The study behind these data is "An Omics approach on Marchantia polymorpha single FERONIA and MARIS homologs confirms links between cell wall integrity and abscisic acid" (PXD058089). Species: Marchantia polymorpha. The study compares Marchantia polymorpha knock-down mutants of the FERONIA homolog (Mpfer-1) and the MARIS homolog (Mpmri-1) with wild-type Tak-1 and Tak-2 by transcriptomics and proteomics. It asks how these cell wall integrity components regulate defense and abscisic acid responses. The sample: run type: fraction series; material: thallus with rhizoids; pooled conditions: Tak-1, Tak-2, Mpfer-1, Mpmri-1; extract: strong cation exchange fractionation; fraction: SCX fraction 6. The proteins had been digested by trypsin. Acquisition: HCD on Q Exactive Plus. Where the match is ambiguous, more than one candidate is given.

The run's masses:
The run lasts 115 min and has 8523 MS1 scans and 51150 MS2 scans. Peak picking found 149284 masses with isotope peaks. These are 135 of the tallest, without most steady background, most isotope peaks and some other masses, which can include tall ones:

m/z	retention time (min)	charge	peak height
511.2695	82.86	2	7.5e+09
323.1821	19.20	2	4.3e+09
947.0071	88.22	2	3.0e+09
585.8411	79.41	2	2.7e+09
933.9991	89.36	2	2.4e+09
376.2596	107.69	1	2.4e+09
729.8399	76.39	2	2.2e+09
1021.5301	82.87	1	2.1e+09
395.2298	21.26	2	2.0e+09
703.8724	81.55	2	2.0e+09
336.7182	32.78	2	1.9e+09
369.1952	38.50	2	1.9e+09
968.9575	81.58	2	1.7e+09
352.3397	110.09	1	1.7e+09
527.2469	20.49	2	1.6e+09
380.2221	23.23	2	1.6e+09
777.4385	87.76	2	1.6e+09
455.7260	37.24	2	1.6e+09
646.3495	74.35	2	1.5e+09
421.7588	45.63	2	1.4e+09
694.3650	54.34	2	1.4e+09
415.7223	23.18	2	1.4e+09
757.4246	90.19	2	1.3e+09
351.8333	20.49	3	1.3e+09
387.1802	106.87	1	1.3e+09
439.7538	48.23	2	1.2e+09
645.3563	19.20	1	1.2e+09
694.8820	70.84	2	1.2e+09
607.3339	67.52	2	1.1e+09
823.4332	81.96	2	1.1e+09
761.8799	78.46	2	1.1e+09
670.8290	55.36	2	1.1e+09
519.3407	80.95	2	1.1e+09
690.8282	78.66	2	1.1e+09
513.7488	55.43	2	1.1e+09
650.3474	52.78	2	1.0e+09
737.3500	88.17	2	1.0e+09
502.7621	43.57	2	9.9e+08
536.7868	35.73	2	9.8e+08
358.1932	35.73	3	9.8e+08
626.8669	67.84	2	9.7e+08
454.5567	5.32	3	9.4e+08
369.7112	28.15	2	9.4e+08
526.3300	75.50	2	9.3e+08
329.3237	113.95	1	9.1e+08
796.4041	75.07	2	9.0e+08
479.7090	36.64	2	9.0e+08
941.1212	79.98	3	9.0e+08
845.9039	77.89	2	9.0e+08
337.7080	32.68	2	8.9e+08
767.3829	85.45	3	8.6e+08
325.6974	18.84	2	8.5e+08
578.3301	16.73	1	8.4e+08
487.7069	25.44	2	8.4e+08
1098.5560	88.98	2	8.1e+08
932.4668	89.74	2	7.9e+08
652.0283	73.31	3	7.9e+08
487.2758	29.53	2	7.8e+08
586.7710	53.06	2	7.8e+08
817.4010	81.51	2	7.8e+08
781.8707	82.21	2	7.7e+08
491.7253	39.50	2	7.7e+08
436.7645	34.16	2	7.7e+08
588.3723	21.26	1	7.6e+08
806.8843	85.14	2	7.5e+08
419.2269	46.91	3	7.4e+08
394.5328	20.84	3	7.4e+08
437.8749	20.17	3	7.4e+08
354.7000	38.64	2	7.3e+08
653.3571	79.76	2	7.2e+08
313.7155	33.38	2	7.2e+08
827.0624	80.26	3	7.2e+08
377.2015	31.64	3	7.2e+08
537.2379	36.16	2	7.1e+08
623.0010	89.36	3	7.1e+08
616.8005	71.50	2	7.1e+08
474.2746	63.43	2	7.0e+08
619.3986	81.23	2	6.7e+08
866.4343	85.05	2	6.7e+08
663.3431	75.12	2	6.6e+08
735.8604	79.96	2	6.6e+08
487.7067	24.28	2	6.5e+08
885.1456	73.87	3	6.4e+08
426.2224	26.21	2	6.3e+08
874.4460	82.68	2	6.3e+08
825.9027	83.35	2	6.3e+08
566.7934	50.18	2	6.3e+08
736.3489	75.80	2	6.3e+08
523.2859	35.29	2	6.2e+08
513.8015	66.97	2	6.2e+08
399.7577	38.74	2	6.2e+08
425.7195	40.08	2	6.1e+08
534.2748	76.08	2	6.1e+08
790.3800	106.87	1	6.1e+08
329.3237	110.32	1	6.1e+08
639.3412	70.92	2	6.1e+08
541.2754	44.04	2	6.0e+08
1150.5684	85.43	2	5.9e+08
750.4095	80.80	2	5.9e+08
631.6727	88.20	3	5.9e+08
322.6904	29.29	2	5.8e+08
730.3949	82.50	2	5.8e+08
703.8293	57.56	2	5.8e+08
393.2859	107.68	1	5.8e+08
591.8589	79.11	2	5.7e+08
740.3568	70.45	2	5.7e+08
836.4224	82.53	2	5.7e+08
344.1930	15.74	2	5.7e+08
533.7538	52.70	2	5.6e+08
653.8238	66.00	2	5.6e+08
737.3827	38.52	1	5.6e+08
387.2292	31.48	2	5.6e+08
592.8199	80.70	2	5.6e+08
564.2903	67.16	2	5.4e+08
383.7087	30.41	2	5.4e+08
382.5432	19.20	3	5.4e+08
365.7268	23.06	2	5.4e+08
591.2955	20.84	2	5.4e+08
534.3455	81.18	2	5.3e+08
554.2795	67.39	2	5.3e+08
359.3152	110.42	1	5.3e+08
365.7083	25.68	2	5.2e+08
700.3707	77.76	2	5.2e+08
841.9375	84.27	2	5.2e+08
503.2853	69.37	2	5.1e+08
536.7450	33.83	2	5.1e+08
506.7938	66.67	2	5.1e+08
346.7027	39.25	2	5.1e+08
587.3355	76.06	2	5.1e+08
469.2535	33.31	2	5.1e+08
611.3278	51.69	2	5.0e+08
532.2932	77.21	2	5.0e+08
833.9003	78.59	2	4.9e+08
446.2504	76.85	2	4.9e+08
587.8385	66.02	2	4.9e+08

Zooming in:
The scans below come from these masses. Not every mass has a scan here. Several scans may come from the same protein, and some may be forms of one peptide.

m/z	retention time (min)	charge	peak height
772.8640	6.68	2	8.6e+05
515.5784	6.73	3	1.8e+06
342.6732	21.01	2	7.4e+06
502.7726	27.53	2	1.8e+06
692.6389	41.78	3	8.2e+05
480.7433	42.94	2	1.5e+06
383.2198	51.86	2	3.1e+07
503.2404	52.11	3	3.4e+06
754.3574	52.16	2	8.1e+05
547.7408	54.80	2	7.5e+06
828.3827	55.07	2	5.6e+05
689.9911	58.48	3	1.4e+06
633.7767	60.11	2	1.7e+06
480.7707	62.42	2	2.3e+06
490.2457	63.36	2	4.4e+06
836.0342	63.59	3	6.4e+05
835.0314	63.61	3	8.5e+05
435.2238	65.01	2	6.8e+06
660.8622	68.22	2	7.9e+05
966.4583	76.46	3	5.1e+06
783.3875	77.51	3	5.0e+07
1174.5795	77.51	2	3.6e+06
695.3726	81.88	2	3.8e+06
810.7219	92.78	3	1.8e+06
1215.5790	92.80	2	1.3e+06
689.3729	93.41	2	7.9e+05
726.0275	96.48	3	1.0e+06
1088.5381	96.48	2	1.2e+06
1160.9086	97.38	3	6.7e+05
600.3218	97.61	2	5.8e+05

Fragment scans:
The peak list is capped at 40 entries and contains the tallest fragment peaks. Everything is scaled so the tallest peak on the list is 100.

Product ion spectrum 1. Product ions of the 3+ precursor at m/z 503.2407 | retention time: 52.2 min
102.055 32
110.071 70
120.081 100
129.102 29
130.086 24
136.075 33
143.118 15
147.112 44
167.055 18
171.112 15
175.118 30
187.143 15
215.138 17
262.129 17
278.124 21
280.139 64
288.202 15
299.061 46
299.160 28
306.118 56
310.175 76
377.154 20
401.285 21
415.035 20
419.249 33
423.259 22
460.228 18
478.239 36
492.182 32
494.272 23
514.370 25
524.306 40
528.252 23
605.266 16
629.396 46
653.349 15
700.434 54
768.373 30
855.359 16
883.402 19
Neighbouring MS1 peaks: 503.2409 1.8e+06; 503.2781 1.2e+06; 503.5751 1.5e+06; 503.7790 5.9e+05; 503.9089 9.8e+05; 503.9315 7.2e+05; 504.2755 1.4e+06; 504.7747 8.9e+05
Proposed sequence: AAHPTFDDETIYK
Reliability: 0.99
Interpreted peaks: [(102.055, "imm. E"), (110.071, "imm. H"), (120.081, "imm. F"), (129.102, "y(1)-H2O+"), (130.086, "y(1)-NH3+"), (136.075, "imm. Y"), (147.112, "y(1)+"), (187.143, "int TI-CO"), (215.138, "int TI"), (262.129, "b(3)-H2O+"), (280.139, "b(3)+"), (310.175, "y(2)+"), (423.259, "y(3)+"), (460.228, "b(5)-H2O+"), (478.239, "b(5)+"), (524.306, "y(4)+"), (653.349, "y(5)+"), (768.373, "y(6)+"), (855.359, "b(8)+"), (883.402, "y(7)+")]

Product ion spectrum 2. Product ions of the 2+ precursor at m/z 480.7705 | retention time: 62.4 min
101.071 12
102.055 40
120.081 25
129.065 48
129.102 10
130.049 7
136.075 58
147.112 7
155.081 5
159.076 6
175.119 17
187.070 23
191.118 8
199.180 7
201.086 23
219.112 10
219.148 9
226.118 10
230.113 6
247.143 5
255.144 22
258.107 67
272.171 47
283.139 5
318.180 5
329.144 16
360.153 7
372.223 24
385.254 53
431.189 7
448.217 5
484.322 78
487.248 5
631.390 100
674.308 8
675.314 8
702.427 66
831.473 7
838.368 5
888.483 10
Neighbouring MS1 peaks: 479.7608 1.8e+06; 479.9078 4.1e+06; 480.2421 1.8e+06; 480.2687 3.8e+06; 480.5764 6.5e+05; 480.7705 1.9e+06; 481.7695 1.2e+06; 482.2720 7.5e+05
Proposed sequence: AGEAFVIPR selected as M+1
Reliability: 0.99
Interpreted peaks: [(101.071, "a(2)+"), (102.055, "imm. E"), (120.081, "imm. F"), (129.065, "b(2)+"), (159.076, "int GE-CO"), (175.119, "y(1)+"), (187.070, "int GE"), (191.118, "int AF-CO"), (201.086, "int EA"), (219.112, "int AF"), (219.148, "int FV-CO"), (230.113, "a(3)+"), (247.143, "int FV"), (255.144, "y(2)-NH3+"), (258.107, "b(3)+"), (272.171, "y(2)+"), (318.180, "int AFV"), (329.144, "b(4)+"), (385.254, "y(3)+"), (484.322, "y(4)+"), (631.390, "y(5)+"), (702.427, "y(6)+"), (831.473, "y(7)+"), (888.483, "y(8)+")]

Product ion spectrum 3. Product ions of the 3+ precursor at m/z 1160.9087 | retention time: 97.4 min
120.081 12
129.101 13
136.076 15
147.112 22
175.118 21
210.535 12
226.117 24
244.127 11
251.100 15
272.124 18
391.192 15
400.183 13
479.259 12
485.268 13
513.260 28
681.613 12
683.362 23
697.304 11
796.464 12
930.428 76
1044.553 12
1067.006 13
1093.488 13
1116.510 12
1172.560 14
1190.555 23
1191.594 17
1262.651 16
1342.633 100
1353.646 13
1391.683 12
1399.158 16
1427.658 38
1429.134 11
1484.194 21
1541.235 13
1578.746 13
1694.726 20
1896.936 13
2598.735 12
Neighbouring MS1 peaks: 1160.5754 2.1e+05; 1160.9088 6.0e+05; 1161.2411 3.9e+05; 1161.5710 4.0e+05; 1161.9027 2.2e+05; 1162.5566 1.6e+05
Proposed sequence: DGVQLLGLPQDLTGYSKPEDLFYPPMVDSER selected as M+1
Reliability: 0.90
Interpreted peaks: [(120.081, "imm. F"), (136.076, "imm. Y"), (175.118, "y(1)+"), (226.117, "int PQ"), (244.127, "a(3)+"), (251.100, "int YS"), (272.124, "b(3)+"), (391.192, "y(3)+"), (400.183, "b(4)+"), (485.268, "a(5)+"), (513.260, "b(5)+"), (683.362, "b(7)+"), (796.464, "b(8)+"), (930.428, "y(8)+"), (1093.488, "y(9)+"), (1172.560, "y(20)++"), (1342.633, "y(23)++"), (1353.646, "y(11)+"), (1399.158, "y(24)++"), (1427.658, "y(25)++")]

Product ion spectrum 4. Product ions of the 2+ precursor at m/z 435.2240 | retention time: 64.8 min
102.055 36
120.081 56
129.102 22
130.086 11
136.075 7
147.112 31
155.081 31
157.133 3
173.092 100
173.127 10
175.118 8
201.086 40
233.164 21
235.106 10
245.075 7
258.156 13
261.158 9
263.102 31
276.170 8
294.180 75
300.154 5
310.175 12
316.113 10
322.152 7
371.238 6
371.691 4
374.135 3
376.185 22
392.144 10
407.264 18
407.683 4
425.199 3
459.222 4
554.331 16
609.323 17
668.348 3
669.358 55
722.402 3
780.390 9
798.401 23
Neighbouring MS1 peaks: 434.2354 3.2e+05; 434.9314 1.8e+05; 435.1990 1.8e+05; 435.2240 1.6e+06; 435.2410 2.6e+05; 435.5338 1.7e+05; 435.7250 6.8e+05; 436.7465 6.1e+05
Proposed sequence: AEDFIFK
Reliability: 0.99
Interpreted peaks: [(102.055, "imm. E"), (120.081, "imm. F"), (129.102, "y(1)-H2O+"), (130.086, "y(1)-NH3+"), (147.112, "y(1)+"), (173.092, "a(2)+"), (201.086, "b(2)+"), (233.164, "int FI-CO"), (235.106, "int DF-CO"), (245.075, "int ED"), (261.158, "int FI"), (263.102, "int DF"), (276.170, "y(2)-H2O+"), (294.180, "y(2)+"), (316.113, "b(3)+"), (374.135, "int EDF-H2O"), (376.185, "int DFI"), (392.144, "int EDF"), (407.264, "y(3)+"), (554.331, "y(4)+"), (669.358, "y(5)+"), (780.390, "y(6)-H2O+"), (798.401, "y(6)+")]

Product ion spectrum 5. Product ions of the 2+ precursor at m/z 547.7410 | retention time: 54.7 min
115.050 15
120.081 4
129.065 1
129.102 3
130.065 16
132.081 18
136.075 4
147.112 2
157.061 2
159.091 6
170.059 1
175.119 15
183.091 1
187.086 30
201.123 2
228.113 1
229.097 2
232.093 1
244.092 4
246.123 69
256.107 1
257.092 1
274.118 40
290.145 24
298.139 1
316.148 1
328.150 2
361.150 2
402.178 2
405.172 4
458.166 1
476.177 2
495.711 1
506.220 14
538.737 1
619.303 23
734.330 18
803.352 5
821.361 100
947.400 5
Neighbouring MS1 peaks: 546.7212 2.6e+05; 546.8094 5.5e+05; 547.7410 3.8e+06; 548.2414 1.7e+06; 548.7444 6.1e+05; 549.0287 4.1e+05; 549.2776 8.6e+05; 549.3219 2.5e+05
Proposed sequence: SWSDLTDDR
Reliability: 0.99
Interpreted peaks: [(159.091, "imm. W"), (175.119, "y(1)+"), (246.123, "a(2)+"), (256.107, "b(2)-H2O+"), (274.118, "b(2)+"), (290.145, "y(2)+"), (298.139, "int SDL-H2O"), (316.148, "int SDL"), (361.150, "b(3)+"), (402.178, "y(7)-H2O++"), (405.172, "y(3)+"), (458.166, "b(4)-H2O+"), (476.177, "b(4)+"), (495.711, "y(8)-NH3++"), (506.220, "y(4)+"), (538.737, "prec-H2O++"), (619.303, "y(5)+"), (734.330, "y(6)+"), (803.352, "y(7)-H2O+"), (821.361, "y(7)+")]

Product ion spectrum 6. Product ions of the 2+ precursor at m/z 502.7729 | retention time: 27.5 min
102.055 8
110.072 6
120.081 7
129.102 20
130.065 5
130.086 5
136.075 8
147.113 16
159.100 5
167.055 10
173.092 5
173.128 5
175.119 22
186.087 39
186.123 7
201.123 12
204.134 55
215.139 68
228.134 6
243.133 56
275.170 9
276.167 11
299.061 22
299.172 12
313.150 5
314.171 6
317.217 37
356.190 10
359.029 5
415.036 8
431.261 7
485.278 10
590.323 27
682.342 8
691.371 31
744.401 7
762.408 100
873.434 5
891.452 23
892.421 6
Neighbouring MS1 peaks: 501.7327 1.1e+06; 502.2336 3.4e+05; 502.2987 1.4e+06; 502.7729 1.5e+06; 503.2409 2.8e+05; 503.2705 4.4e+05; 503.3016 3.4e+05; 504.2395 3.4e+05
Proposed sequence: LEATSSQLR
Reliability: 0.99
Interpreted peaks: [(102.055, "imm. E"), (173.092, "int AT"), (175.119, "y(1)+"), (215.139, "a(2)+"), (243.133, "b(2)+"), (314.171, "b(3)+"), (485.278, "y(4)-H2O+"), (590.323, "y(5)+"), (691.371, "y(6)+"), (744.401, "y(7)-H2O+"), (762.408, "y(7)+"), (873.434, "y(8)-H2O+"), (891.452, "y(8)+")]

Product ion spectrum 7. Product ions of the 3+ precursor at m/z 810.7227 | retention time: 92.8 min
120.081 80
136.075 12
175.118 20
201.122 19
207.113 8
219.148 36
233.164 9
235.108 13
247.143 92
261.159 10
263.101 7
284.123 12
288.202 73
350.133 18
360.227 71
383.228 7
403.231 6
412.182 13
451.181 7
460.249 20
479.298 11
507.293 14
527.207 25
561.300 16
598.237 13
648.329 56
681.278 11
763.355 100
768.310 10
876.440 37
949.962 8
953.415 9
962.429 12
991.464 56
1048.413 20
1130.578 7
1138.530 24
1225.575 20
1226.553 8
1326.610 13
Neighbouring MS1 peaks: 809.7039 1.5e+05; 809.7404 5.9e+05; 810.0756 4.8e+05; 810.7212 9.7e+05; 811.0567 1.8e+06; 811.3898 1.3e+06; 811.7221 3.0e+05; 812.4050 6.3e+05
Proposed sequence: VFLFPADQDATSFDIDSTGDLR
Reliability: 0.99
Interpreted peaks: [(120.081, "imm. F"), (175.118, "y(1)+"), (207.113, "int SF-CO"), (219.148, "a(2)+"), (233.164, "int FL-CO"), (235.108, "int SF"), (247.143, "b(2)+"), (261.159, "int FL"), (263.101, "int FD"), (284.123, "int PAD"), (288.202, "y(2)+"), (350.133, "int SFD"), (360.227, "b(3)+"), (403.231, "y(3)+"), (412.182, "int PADQ"), (451.181, "int TSFD"), (460.249, "y(4)+"), (479.298, "a(4)+"), (507.293, "b(4)+"), (527.207, "int PADQD"), (561.300, "y(5)+"), (648.329, "y(6)+"), (763.355, "y(7)+"), (876.440, "y(8)+"), (953.415, "y(18)-H2O++"), (962.429, "y(18)++"), (991.464, "y(9)+"), (1138.530, "y(10)+"), (1225.575, "y(11)+"), (1326.610, "y(12)+")]

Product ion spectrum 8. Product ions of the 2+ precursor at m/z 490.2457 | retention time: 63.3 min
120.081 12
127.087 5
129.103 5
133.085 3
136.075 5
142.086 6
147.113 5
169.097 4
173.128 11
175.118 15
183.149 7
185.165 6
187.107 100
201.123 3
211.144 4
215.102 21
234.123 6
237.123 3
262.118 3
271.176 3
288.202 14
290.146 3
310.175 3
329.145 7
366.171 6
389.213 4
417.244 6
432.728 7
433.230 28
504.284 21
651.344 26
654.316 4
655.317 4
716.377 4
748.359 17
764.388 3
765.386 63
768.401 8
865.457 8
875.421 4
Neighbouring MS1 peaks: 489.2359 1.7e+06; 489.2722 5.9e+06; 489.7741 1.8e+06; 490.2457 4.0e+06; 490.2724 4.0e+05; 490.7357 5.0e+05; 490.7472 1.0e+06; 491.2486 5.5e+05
Proposed sequence: DVNFSELR
Reliability: 0.99
Interpreted peaks: [(120.081, "imm. F"), (175.118, "y(1)+"), (187.107, "a(2)+"), (215.102, "b(2)+"), (234.123, "int NF-CO"), (262.118, "int NF"), (271.176, "y(2)-NH3+"), (288.202, "y(2)+"), (329.145, "b(3)+"), (417.244, "y(3)+"), (432.728, "y(7)++"), (651.344, "y(5)+"), (748.359, "y(6)-NH3+"), (765.386, "y(6)+")]

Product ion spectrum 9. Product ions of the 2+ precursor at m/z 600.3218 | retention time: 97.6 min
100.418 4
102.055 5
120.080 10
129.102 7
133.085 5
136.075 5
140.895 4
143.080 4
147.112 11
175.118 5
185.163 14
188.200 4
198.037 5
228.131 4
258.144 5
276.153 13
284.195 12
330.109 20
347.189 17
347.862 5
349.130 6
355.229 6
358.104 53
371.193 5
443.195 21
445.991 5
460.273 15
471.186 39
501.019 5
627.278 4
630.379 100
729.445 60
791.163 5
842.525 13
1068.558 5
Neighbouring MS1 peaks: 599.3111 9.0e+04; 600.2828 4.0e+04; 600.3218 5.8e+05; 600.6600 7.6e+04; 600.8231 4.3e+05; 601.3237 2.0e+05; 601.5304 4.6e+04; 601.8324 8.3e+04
Proposed sequence: C(+39.99)DVLVGLLAEK
Reliability: 0.70
Interpreted peaks: [(102.055, "imm. E"), (129.102, "y(1)-H2O+"), (147.112, "y(1)+"), (258.144, "y(2)-H2O+"), (276.153, "y(2)+"), (284.195, "int GLL"), (330.109, "a(3)+"), (347.189, "y(3)+"), (355.229, "int GLLA"), (358.104, "b(3)+"), (443.195, "a(4)+"), (460.273, "y(4)+"), (471.186, "b(4)+"), (627.278, "b(6)+"), (630.379, "y(6)+"), (729.445, "y(7)+"), (842.525, "y(8)+")]

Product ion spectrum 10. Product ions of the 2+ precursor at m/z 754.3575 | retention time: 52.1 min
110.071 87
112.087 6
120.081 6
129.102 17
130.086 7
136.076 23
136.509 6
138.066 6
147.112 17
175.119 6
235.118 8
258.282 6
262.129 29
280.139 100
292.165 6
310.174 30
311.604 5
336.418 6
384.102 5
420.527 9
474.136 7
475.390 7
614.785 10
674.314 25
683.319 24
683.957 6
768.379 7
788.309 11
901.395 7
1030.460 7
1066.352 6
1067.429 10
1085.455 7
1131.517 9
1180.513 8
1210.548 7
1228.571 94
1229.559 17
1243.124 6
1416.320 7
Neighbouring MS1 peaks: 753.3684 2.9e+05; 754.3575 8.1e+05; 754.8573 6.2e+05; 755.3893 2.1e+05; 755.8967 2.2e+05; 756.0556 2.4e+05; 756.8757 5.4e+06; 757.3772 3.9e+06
The same neutral mass as scan 1, at another charge and at about the same time. The peaks in common include that scan's b(3)+, y(1)+, y(2)+ and y(6)+.
Proposed sequence: AAHPTFDDETIYK
Reliability: 0.99
Interpreted peaks: [(110.071, "imm. H"), (120.081, "imm. F"), (129.102, "y(1)-H2O+"), (130.086, "y(1)-NH3+"), (136.076, "imm. Y"), (147.112, "y(1)+"), (235.118, "int HP"), (262.129, "b(3)-H2O+"), (280.139, "b(3)+"), (292.165, "y(2)-H2O+"), (310.174, "y(2)+"), (614.785, "y(10)++"), (674.314, "y(11)-H2O++"), (683.319, "y(11)++"), (768.379, "y(6)+"), (1030.460, "y(8)+"), (1067.429, "b(10)-H2O+"), (1085.455, "b(10)+"), (1131.517, "y(9)+"), (1180.513, "b(11)-H2O+"), (1210.548, "y(10)-H2O+"), (1228.571, "y(10)+")]

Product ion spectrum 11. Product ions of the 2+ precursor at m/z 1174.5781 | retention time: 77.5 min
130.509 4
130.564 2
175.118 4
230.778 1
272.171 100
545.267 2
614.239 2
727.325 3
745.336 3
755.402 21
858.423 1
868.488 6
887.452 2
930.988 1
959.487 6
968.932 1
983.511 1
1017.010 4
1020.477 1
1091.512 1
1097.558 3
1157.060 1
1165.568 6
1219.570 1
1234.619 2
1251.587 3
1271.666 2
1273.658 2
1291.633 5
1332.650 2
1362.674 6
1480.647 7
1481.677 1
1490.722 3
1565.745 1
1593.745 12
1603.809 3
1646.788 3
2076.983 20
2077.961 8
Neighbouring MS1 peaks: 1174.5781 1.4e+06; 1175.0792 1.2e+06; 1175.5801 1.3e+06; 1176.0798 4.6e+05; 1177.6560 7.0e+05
Proposed sequence: ISDDGSGLLQAGHNDIPLTGDPR
Reliability: 0.99
Interpreted peaks: [(175.118, "y(1)+"), (272.171, "y(2)+"), (545.267, "y(5)+"), (614.239, "b(7)-H2O+"), (727.325, "b(8)-H2O+"), (745.336, "b(8)+"), (755.402, "y(7)+"), (858.423, "b(9)+"), (868.488, "y(8)+"), (887.452, "y(17)++"), (930.988, "y(18)++"), (959.487, "y(19)++"), (983.511, "y(9)+"), (1017.010, "y(20)++"), (1097.558, "y(10)+"), (1165.568, "prec-H2O++"), (1234.619, "y(11)+"), (1251.587, "b(13)+"), (1291.633, "y(12)+"), (1362.674, "y(13)+"), (1480.647, "b(15)+"), (1490.722, "y(14)+"), (1565.745, "a(16)+"), (1593.745, "b(16)+"), (1603.809, "y(15)+"), (2076.983, "b(21)+")]

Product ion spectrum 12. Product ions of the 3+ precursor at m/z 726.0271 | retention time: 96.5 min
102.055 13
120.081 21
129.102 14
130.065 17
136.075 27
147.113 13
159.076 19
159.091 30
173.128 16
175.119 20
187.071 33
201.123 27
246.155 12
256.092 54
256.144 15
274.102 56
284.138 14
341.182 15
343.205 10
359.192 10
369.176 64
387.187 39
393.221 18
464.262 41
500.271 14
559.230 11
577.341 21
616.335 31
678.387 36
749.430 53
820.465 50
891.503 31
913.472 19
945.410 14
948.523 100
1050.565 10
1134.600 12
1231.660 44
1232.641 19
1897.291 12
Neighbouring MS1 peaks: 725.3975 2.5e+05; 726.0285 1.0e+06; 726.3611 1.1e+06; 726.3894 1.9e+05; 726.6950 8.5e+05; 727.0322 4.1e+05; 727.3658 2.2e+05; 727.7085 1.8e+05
Proposed sequence: DASIISDENPWGAAATLAFAR
Reliability: 0.99
Interpreted peaks: [(102.055, "imm. E"), (120.081, "imm. F"), (159.076, "a(2)+"), (159.091, "imm. W"), (173.128, "int SI-CO"), (175.119, "y(1)+"), (187.071, "b(2)+"), (201.123, "int SI"), (246.155, "y(2)+"), (256.092, "b(3)-H2O+"), (256.144, "int PW-CO"), (274.102, "b(3)+"), (284.138, "int PW"), (359.192, "a(4)+"), (369.176, "b(4)-H2O+"), (387.187, "b(4)+"), (393.221, "y(3)+"), (464.262, "y(4)+"), (500.271, "b(5)+"), (577.341, "y(5)+"), (616.335, "y(12)++"), (678.387, "y(6)+"), (749.430, "y(7)+"), (820.465, "y(8)+"), (891.503, "y(9)+"), (945.410, "b(9)+"), (948.523, "y(10)+"), (1134.600, "y(11)+"), (1231.660, "y(12)+")]

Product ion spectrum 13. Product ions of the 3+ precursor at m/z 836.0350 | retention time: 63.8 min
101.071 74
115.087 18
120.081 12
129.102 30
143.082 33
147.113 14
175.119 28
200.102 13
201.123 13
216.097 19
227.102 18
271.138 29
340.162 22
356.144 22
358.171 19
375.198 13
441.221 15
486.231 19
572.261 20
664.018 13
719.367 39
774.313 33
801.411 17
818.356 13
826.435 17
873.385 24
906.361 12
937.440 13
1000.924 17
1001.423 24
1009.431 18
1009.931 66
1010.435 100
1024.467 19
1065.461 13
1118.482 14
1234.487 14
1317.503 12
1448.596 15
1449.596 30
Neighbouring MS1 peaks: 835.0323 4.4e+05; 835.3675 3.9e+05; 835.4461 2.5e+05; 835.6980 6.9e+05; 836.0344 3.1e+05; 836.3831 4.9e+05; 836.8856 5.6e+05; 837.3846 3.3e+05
Proposed sequence: AAQSQPEETLSENNMVSDMHER selected as M+3
Reliability: 0.98
Interpreted peaks: [(101.071, "imm. Q"), (115.087, "a(2)+"), (143.082, "b(2)+"), (175.119, "y(1)+"), (271.138, "b(3)+"), (340.162, "b(4)-H2O+"), (356.144, "int PEE"), (358.171, "b(4)+"), (441.221, "y(3)+"), (486.231, "b(5)+"), (572.261, "y(4)+"), (774.313, "y(6)+"), (873.385, "y(7)+"), (1000.924, "y(17)-NH3++"), (1001.423, "y(17)-NH3++ M+1"), (1009.431, "y(17)++"), (1009.931, "y(17)++ M+1"), (1010.435, "y(17)++ M+2"), (1118.482, "y(9)+"), (1448.596, "y(12)+"), (1449.596, "y(12)+ M+1")]

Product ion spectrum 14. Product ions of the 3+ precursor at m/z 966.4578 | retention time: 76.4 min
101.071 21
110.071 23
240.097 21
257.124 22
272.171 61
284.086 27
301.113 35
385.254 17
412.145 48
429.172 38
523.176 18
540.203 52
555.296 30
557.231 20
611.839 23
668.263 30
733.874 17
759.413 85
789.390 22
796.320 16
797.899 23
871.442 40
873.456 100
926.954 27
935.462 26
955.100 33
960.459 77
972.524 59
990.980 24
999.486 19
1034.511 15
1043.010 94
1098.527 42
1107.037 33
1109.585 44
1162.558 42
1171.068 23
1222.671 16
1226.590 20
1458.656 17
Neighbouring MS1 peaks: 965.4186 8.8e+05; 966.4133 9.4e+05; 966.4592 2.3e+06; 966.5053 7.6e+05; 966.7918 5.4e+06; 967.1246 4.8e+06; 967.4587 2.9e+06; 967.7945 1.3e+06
Proposed sequence: QGDQQQQSQQFQEDLHVNPNYIPR
Reliability: 0.99
Interpreted peaks: [(101.071, "a(1)+"), (110.071, "imm. H"), (257.124, "int QQ"), (272.171, "y(2)+"), (284.086, "b(3)-NH3+"), (301.113, "b(3)+"), (385.254, "y(3)+"), (412.145, "b(4)-NH3+"), (429.172, "b(4)+"), (540.203, "b(5)-NH3+"), (555.296, "y(9)++"), (557.231, "b(5)+"), (611.839, "y(10)++"), (668.263, "b(6)-NH3+"), (733.874, "y(12)++"), (759.413, "y(6)+"), (789.390, "y(13)-NH3++"), (796.320, "b(7)-NH3+"), (797.899, "y(13)++"), (871.442, "y(14)++"), (873.456, "y(7)+"), (926.954, "y(15)-NH3++"), (935.462, "y(15)++"), (960.459, "prec-H2O+++"), (972.524, "y(8)+"), (990.980, "y(16)-NH3++"), (999.486, "y(16)++"), (1043.010, "y(17)++"), (1098.527, "y(18)-NH3++"), (1107.037, "y(18)++"), (1109.585, "y(9)+"), (1162.558, "y(19)-NH3++"), (1171.068, "y(19)++"), (1222.671, "y(10)+"), (1226.590, "y(20)-NH3++")]

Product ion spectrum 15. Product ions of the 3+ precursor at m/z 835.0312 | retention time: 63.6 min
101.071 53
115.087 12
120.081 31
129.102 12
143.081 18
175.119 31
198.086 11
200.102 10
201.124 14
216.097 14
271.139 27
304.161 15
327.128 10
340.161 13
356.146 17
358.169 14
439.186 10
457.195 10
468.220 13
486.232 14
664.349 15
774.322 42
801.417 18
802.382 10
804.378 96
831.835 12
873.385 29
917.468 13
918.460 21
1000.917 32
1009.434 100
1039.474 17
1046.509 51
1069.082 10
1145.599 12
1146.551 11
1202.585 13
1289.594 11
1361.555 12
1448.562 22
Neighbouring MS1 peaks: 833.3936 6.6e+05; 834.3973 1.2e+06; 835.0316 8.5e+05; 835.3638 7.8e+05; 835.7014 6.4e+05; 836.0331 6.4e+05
Proposed sequence: AAQSQPEETLSENNMVSDMHER
Reliability: 0.90
Interpreted peaks: [(101.071, "imm. Q"), (115.087, "a(2)+"), (143.081, "b(2)+"), (175.119, "y(1)+"), (198.086, "int QS-H2O"), (200.102, "int AQ"), (201.124, "int LS"), (216.097, "int QS"), (271.139, "b(3)+"), (304.161, "y(2)+"), (340.161, "b(4)-H2O+"), (356.146, "int PEE"), (358.169, "b(4)+"), (457.195, "int PEET"), (468.220, "b(5)-H2O+"), (486.232, "b(5)+"), (774.322, "y(6)+"), (873.385, "y(7)+"), (1000.917, "y(17)-NH3++"), (1009.434, "y(17)++"), (1361.555, "y(11)+")]

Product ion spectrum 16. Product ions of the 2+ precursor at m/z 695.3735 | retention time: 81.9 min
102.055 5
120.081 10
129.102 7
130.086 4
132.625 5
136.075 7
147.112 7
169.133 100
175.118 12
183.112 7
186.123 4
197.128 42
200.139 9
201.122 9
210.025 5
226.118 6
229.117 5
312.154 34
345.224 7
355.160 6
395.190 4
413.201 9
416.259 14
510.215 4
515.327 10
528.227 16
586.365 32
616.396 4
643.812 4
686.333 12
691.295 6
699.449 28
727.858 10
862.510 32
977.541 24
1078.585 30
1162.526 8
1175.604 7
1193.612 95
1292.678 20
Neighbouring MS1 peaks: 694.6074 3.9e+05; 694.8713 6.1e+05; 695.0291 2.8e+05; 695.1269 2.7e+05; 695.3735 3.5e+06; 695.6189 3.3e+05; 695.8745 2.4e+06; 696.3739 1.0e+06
Proposed sequence: PVDTDYLAVAGLR
Reliability: 0.99
Interpreted peaks: [(136.075, "imm. Y"), (169.133, "a(2)+"), (175.118, "y(1)+"), (197.128, "b(2)+"), (312.154, "b(3)+"), (345.224, "y(3)+"), (395.190, "b(4)-H2O+"), (413.201, "b(4)+"), (416.259, "y(4)+"), (510.215, "b(5)-H2O+"), (515.327, "y(5)+"), (528.227, "b(5)+"), (586.365, "y(6)+"), (691.295, "b(6)+"), (699.449, "y(7)+"), (862.510, "y(8)+"), (977.541, "y(9)+"), (1078.585, "y(10)+"), (1175.604, "y(11)-H2O+"), (1193.612, "y(11)+"), (1292.678, "y(12)+")]

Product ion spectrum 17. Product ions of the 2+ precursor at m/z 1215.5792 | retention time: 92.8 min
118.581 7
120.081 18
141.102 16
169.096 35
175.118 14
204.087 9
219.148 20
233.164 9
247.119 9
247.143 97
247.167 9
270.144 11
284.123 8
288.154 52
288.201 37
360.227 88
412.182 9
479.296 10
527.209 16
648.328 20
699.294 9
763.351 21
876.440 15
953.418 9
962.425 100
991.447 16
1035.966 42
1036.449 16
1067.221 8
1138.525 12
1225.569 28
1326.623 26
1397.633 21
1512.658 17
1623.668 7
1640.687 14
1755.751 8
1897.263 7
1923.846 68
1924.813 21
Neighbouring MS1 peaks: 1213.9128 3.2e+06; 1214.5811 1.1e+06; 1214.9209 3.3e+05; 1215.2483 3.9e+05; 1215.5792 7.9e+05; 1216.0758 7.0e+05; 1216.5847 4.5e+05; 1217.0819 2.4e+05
Same neutral mass as scan 7, in a different charge state and at about the same time. Recurring here: that scan's y(6)+, y(7)+, y(8)+, y(9)+, y(10)+, y(11)+, y(12)+ and y(18)++.
Proposed sequence: VFLFPADQDATSFDIDSTGDLR
Reliability: 0.99
Interpreted peaks: [(120.081, "imm. F"), (141.102, "int PA-CO"), (169.096, "int PA"), (175.118, "y(1)+"), (219.148, "a(2)+"), (247.143, "b(2)+"), (284.123, "int PAD"), (288.201, "y(2)+"), (360.227, "b(3)+"), (412.182, "int PADQ"), (527.209, "int PADQD"), (648.328, "y(6)+"), (763.351, "y(7)+"), (876.440, "y(8)+"), (953.418, "y(18)-H2O++"), (962.425, "y(18)++"), (991.447, "y(9)+"), (1035.966, "y(19)++"), (1138.525, "y(10)+"), (1225.569, "y(11)+"), (1326.623, "y(12)+"), (1397.633, "y(13)+"), (1512.658, "y(14)+"), (1755.751, "y(16)+"), (1923.846, "y(18)+")]

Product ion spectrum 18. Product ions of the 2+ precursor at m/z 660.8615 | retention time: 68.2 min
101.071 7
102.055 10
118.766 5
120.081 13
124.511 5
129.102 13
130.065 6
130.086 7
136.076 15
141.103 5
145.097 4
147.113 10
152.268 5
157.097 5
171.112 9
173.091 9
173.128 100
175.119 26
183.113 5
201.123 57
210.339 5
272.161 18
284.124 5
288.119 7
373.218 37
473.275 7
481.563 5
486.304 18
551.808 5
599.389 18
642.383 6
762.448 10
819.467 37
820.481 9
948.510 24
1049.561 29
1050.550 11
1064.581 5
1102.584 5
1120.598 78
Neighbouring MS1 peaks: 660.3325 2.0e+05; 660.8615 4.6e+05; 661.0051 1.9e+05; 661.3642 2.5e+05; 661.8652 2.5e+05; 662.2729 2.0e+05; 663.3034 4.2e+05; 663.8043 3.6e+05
Proposed sequence: TVATEGYLLPTR
Reliability: 0.99
Interpreted peaks: [(102.055, "imm. E"), (136.076, "imm. Y"), (145.097, "int AT-CO"), (171.112, "int VA"), (173.091, "int AT"), (173.128, "a(2)+"), (175.119, "y(1)+"), (183.113, "b(2)-H2O+"), (201.123, "b(2)+"), (272.161, "b(3)+"), (288.119, "int TEG"), (373.218, "y(3)+"), (486.304, "y(4)+"), (551.808, "y(10)-H2O++"), (599.389, "y(5)+"), (762.448, "y(6)+"), (819.467, "y(7)+"), (948.510, "b(9)+"), (1049.561, "y(9)+"), (1102.584, "y(10)-H2O+"), (1120.598, "y(10)+")]

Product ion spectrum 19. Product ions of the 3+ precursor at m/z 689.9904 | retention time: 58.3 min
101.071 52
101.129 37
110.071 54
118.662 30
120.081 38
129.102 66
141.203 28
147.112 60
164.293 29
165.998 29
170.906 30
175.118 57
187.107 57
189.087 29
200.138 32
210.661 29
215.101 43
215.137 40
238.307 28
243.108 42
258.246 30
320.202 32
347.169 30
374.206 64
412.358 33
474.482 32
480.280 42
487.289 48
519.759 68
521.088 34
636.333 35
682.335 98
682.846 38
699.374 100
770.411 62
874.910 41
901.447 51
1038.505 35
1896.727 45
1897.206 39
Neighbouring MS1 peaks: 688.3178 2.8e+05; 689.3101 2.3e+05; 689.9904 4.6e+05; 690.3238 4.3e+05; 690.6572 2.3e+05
Proposed sequence: VDSQQM(+15.99)PDIHMAPGELQR
Reliability: 0.90
Interpreted peaks: [(101.071, "imm. Q"), (110.071, "imm. H"), (175.118, "y(1)+"), (187.107, "a(2)+"), (215.101, "b(2)+"), (519.759, "y(9)++"), (682.335, "y(12)++"), (699.374, "y(6)+"), (770.411, "y(7)+"), (874.910, "y(15)-H2O++"), (901.447, "y(8)+"), (1038.505, "y(9)+")]

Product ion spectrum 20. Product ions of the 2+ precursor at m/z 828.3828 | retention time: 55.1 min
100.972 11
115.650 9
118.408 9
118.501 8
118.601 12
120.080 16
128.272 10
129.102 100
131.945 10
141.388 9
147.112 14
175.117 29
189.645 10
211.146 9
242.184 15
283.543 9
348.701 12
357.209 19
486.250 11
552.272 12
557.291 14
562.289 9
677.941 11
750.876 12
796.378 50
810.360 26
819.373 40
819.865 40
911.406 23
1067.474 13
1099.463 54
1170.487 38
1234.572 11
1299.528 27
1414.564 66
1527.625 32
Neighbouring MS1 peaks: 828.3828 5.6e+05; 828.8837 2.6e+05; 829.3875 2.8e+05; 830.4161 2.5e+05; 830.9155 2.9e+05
Proposed sequence: KLDEAGMTEETFER
Reliability: 0.99
Interpreted peaks: [(120.080, "imm. F"), (175.117, "y(1)+"), (242.184, "b(2)+"), (357.209, "b(3)+"), (486.250, "b(4)+"), (552.272, "y(4)+"), (557.291, "b(5)+"), (810.360, "y(6)+"), (819.373, "prec-H2O++"), (819.865, "prec-NH3++"), (911.406, "y(7)+"), (1099.463, "y(9)+"), (1170.487, "y(10)+"), (1299.528, "y(11)+"), (1414.564, "y(12)+"), (1527.625, "y(13)+")]

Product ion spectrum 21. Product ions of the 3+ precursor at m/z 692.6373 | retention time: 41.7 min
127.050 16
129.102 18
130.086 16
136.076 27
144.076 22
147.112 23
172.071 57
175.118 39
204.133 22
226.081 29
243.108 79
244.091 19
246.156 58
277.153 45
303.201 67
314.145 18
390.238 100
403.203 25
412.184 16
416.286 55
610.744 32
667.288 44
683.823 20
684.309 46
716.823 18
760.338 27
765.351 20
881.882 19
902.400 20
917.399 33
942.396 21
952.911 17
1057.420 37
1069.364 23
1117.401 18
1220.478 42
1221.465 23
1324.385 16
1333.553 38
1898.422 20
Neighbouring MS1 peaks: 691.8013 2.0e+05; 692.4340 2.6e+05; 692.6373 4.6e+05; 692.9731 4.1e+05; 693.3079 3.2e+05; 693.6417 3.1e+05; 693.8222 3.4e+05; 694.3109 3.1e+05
Proposed sequence: NGAANESVLYDEEGSHNGGR
Reliability: 0.99
Interpreted peaks: [(136.076, "imm. Y"), (144.076, "a(2)+"), (172.071, "b(2)+"), (175.118, "y(1)+"), (226.081, "b(3)-NH3+"), (243.108, "b(3)+"), (244.091, "int NE"), (277.153, "int LY"), (314.145, "b(4)+"), (403.203, "y(4)+"), (610.744, "y(11)++"), (667.288, "y(12)++"), (684.309, "y(7)+"), (716.823, "y(13)++"), (760.338, "y(14)++"), (881.882, "y(16)++"), (917.399, "y(17)++"), (942.396, "y(9)+"), (952.911, "y(18)++"), (1057.420, "y(10)+"), (1220.478, "y(11)+"), (1333.553, "y(12)+")]

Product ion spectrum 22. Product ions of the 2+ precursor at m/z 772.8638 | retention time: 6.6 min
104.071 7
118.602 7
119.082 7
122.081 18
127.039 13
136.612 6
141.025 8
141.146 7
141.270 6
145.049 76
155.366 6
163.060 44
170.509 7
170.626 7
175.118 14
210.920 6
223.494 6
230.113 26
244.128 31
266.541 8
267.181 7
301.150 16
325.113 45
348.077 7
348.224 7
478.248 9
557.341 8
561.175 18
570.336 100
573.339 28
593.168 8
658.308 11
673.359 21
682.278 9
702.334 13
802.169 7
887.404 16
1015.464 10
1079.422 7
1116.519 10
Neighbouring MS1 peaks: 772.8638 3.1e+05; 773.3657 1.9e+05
Proposed sequence: TQAQTQGQSHPHPQ
Reliability: 0.99
Interpreted peaks: [(230.113, "b(2)+"), (244.128, "y(2)+"), (301.150, "b(3)+"), (478.248, "y(4)+"), (658.308, "b(6)+"), (702.334, "y(6)+"), (887.404, "y(8)+"), (1015.464, "y(9)+"), (1116.519, "y(10)+")]

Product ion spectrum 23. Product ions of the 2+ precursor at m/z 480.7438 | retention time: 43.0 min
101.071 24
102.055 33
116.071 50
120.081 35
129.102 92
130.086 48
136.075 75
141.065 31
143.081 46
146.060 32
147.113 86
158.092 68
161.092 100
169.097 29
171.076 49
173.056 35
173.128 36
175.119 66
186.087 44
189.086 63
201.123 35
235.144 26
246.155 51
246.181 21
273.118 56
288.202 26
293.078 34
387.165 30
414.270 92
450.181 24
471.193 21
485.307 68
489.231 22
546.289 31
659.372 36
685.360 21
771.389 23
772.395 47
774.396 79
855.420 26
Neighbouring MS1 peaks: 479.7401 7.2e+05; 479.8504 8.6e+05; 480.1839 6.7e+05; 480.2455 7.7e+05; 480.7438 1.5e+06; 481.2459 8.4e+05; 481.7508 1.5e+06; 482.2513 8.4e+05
Proposed sequence: NADLEELR selected as M+1
Reliability: 0.99
Interpreted peaks: [(102.055, "imm. E"), (158.092, "a(2)+"), (175.119, "y(1)+"), (186.087, "b(2)+"), (273.118, "a(3)+"), (288.202, "y(2)+"), (546.289, "y(4)+"), (659.372, "y(5)+"), (774.396, "y(6)+")]

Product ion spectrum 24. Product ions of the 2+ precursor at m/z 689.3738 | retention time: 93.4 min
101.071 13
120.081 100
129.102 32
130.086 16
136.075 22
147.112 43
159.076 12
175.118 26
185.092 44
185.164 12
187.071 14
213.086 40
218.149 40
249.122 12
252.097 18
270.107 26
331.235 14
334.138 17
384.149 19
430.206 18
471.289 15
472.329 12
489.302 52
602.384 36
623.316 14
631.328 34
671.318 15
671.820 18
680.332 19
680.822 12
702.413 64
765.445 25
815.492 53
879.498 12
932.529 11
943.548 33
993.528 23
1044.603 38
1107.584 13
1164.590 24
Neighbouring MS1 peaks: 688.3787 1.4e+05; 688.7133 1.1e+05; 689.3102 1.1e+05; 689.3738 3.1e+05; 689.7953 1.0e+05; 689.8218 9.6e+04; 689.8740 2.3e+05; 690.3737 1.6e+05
Proposed sequence: DAFTQITELALR
Reliability: 0.99
Interpreted peaks: [(101.071, "imm. Q"), (120.081, "imm. F"), (159.076, "a(2)+"), (175.118, "y(1)+"), (187.071, "b(2)+"), (334.138, "b(3)+"), (702.413, "y(6)+"), (815.492, "y(7)+"), (943.548, "y(8)+"), (1044.603, "y(9)+")]

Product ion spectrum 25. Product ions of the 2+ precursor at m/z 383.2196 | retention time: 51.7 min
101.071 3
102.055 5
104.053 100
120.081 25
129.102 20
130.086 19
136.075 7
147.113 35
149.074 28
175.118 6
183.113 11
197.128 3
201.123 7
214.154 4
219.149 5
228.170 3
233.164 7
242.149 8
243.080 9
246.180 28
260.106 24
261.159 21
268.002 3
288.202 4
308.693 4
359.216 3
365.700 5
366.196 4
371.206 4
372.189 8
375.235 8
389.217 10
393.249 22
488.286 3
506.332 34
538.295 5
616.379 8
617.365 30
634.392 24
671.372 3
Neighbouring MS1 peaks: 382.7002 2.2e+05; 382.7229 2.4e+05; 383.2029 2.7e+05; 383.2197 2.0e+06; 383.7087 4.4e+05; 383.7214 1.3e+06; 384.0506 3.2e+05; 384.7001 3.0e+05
Proposed sequence: LFAGMVK
Reliability: 0.65
Interpreted peaks: [(104.053, "imm. M"), (120.081, "imm. F"), (129.102, "y(1)-H2O+"), (130.086, "y(1)-NH3+"), (147.113, "y(1)+"), (228.170, "y(2)-H2O+"), (233.164, "a(2)+"), (246.180, "y(2)+"), (260.106, "int AGM"), (261.159, "b(2)+"), (371.206, "b(4)-H2O+"), (389.217, "b(4)+")]

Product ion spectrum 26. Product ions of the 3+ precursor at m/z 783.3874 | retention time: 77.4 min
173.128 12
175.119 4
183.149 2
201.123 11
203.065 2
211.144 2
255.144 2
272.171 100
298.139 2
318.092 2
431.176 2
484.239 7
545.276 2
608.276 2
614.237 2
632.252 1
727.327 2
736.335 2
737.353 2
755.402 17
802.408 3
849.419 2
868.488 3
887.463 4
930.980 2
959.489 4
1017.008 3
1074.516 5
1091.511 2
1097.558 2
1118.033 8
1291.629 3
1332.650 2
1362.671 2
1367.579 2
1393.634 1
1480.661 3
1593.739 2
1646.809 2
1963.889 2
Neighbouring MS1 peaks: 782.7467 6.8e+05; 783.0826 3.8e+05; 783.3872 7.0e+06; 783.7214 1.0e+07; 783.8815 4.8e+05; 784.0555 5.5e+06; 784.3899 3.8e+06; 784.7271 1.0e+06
The same neutral mass as scan 11, at another charge and at about the same time. The peaks in common include that scan's y(8)+, y(10)+, y(12)+, y(13)+, y(17)++, y(18)++, y(19)++ and y(20)++.
Proposed sequence: ISDDGSGLLQAGHNDIPLTGDPR
Reliability: 0.99
Interpreted peaks: [(173.128, "a(2)+"), (175.119, "y(1)+"), (183.149, "int IP-CO"), (201.123, "b(2)+"), (203.065, "int SD"), (211.144, "int IP"), (255.144, "y(2)-NH3+"), (272.171, "y(2)+"), (298.139, "b(3)-H2O+"), (318.092, "int SDD"), (431.176, "b(4)+"), (484.239, "int PLTGD"), (614.237, "b(7)-H2O+"), (632.252, "b(7)+"), (727.327, "b(8)-H2O+"), (737.353, "y(14)-NH3++"), (755.402, "y(7)+"), (802.408, "y(15)++"), (868.488, "y(8)+"), (887.463, "y(17)++"), (930.980, "y(18)++"), (959.489, "y(19)++"), (1017.008, "y(20)++"), (1074.516, "y(21)++"), (1097.558, "y(10)+"), (1118.033, "y(22)++"), (1291.629, "y(12)+"), (1362.671, "y(13)+"), (1480.661, "b(15)+"), (1593.739, "b(16)+")]

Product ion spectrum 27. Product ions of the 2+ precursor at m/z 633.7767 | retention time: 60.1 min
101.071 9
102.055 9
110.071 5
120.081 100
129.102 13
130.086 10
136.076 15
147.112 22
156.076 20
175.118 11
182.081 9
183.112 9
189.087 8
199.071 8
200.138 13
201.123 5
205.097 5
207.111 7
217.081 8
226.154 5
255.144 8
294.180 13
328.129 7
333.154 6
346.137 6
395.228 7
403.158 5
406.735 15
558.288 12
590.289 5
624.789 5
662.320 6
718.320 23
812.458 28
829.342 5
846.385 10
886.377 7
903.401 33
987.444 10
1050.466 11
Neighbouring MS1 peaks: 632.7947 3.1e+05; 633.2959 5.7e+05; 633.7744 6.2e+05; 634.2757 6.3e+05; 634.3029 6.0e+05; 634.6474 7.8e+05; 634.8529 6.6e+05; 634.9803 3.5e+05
Proposed sequence: ESFGQC(+57.02)YTFK
Reliability: 0.99
Interpreted peaks: [(101.071, "imm. Q"), (102.055, "a(1)+"), (120.081, "imm. F"), (129.102, "y(1)-H2O+"), (130.086, "y(1)-NH3+"), (136.076, "imm. Y"), (147.112, "y(1)+"), (189.087, "a(2)+"), (199.071, "b(2)-H2O+"), (205.097, "int FG"), (217.081, "b(2)+"), (294.180, "y(2)+"), (333.154, "int FGQ"), (346.137, "b(3)-H2O+"), (395.228, "y(3)+"), (403.158, "b(4)-H2O+"), (558.288, "y(4)+"), (718.320, "y(5)+"), (846.385, "y(6)+"), (886.377, "y(7)-NH3+"), (903.401, "y(7)+"), (1050.466, "y(8)+")]

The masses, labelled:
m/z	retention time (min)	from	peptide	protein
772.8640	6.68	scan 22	TQAQTQGQSHPHPQ	PRAF
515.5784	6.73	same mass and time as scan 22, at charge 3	TQAQTQGQSHPHPQ	PRAF
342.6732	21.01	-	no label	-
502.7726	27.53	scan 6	LEATSSQLR	Filament-like plant protein (A0A2R6XWI6)
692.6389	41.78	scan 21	NGAANESVLYDEEGSHNGGR	Filament-like plant protein (A0A2R6XWI6)
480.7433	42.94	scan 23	NADLEELR selected as M+1	PRAF
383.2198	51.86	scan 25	LFAGMVK (uncertain)	Germin-like protein (A0A176VT39), if the peptide is right
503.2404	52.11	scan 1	AAHPTFDDETIYK	Uncharacterized protein (A0A176VXW9)
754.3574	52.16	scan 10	AAHPTFDDETIYK	Uncharacterized protein (A0A176VXW9)
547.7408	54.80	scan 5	SWSDLTDDR	Uncharacterized protein (A0A176VXW9)
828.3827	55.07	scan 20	KLDEAGMTEETFER	PRAF
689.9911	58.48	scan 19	VDSQQM(+15.99)PDIHMAPGELQR	PRAF
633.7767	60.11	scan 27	ESFGQC(+57.02)YTFK	PRAF
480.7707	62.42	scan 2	AGEAFVIPR selected as M+1	Germin-like protein (A0A176VT39)
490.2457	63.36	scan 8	DVNFSELR	PRAF
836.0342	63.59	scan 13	AAQSQPEETLSENNMVSDMHER selected as M+3	Filament-like plant protein (A0A2R6XWI6)
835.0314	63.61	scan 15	AAQSQPEETLSENNMVSDMHER	Filament-like plant protein (A0A2R6XWI6)
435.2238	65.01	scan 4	AEDFIFK	Germin-like protein (A0A176VT39)
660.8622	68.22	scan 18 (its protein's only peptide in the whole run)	TVATEGYLLPTR	Phosphatidic acid phosphatase type 2/haloperoxidase domain-containing protein (A0A176VHM0) (rests on one peptide)
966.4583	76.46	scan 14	QGDQQQQSQQFQEDLHVNPNYIPR	PRAF
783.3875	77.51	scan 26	ISDDGSGLLQAGHNDIPLTGDPR	Uncharacterized protein (A0A176VXW9)
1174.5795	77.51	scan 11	ISDDGSGLLQAGHNDIPLTGDPR	Uncharacterized protein (A0A176VXW9)
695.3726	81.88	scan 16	PVDTDYLAVAGLR	PRAF
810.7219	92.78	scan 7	VFLFPADQDATSFDIDSTGDLR	PRAF
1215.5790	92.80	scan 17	VFLFPADQDATSFDIDSTGDLR	PRAF
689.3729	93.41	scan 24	DAFTQITELALR	non-specific serine/threonine protein kinase (A0AAF6B169)
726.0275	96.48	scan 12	DASIISDENPWGAAATLAFAR	Germin-like protein (A0A176VT39)
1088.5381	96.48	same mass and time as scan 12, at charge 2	DASIISDENPWGAAATLAFAR	Germin-like protein (A0A176VT39)
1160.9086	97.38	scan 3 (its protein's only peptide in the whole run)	DGVQLLGLPQDLTGYSKPEDLFYPPMVDSER selected as M+1	Glycosyltransferase (A0A176VLZ7) (rests on one peptide)
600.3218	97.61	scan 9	C(+39.99)DVLVGLLAEK (uncertain)	Uncharacterized protein (A0A176VXW9), if the peptide is right

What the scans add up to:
- Scans 1, 5, 10, 11 and 26: 3 peptides of Uncharacterized protein (AXG93_3856s1250, A0A176VXW9). These scans cover residues 345-367, 420-432 and 637-645 of its 766 residues. Scan 9 may belong here too.
- Scans 2, 4 and 12: 3 peptides of Germin-like protein (AXG93_468s1000, A0A176VT39). These scans cover residues 56-62, 66-86 and 152-160 of its 275 residues. Scan 25 may belong here too.
- Scans 6, 13, 15 and 21: 3 peptides of Filament-like plant protein (MARPO_0001s0427, A0A2R6XWI6). These scans cover residues 599-618, 832-840 and 1006-1027 of its 1203 residues.
- Scans 7, 8, 14, 16, 17, 19, 20, 22, 23 and 27: 9 peptides of RAF-like serine/threonine-protein kinase PRAF (PRAF, A0A2R6XIK6). These scans cover residues 201-208, 213-222, 262-283, 512-529, 603-626, 966-978, 1305-1318, 1386-1393 and 1663-1676 of its 1680 residues.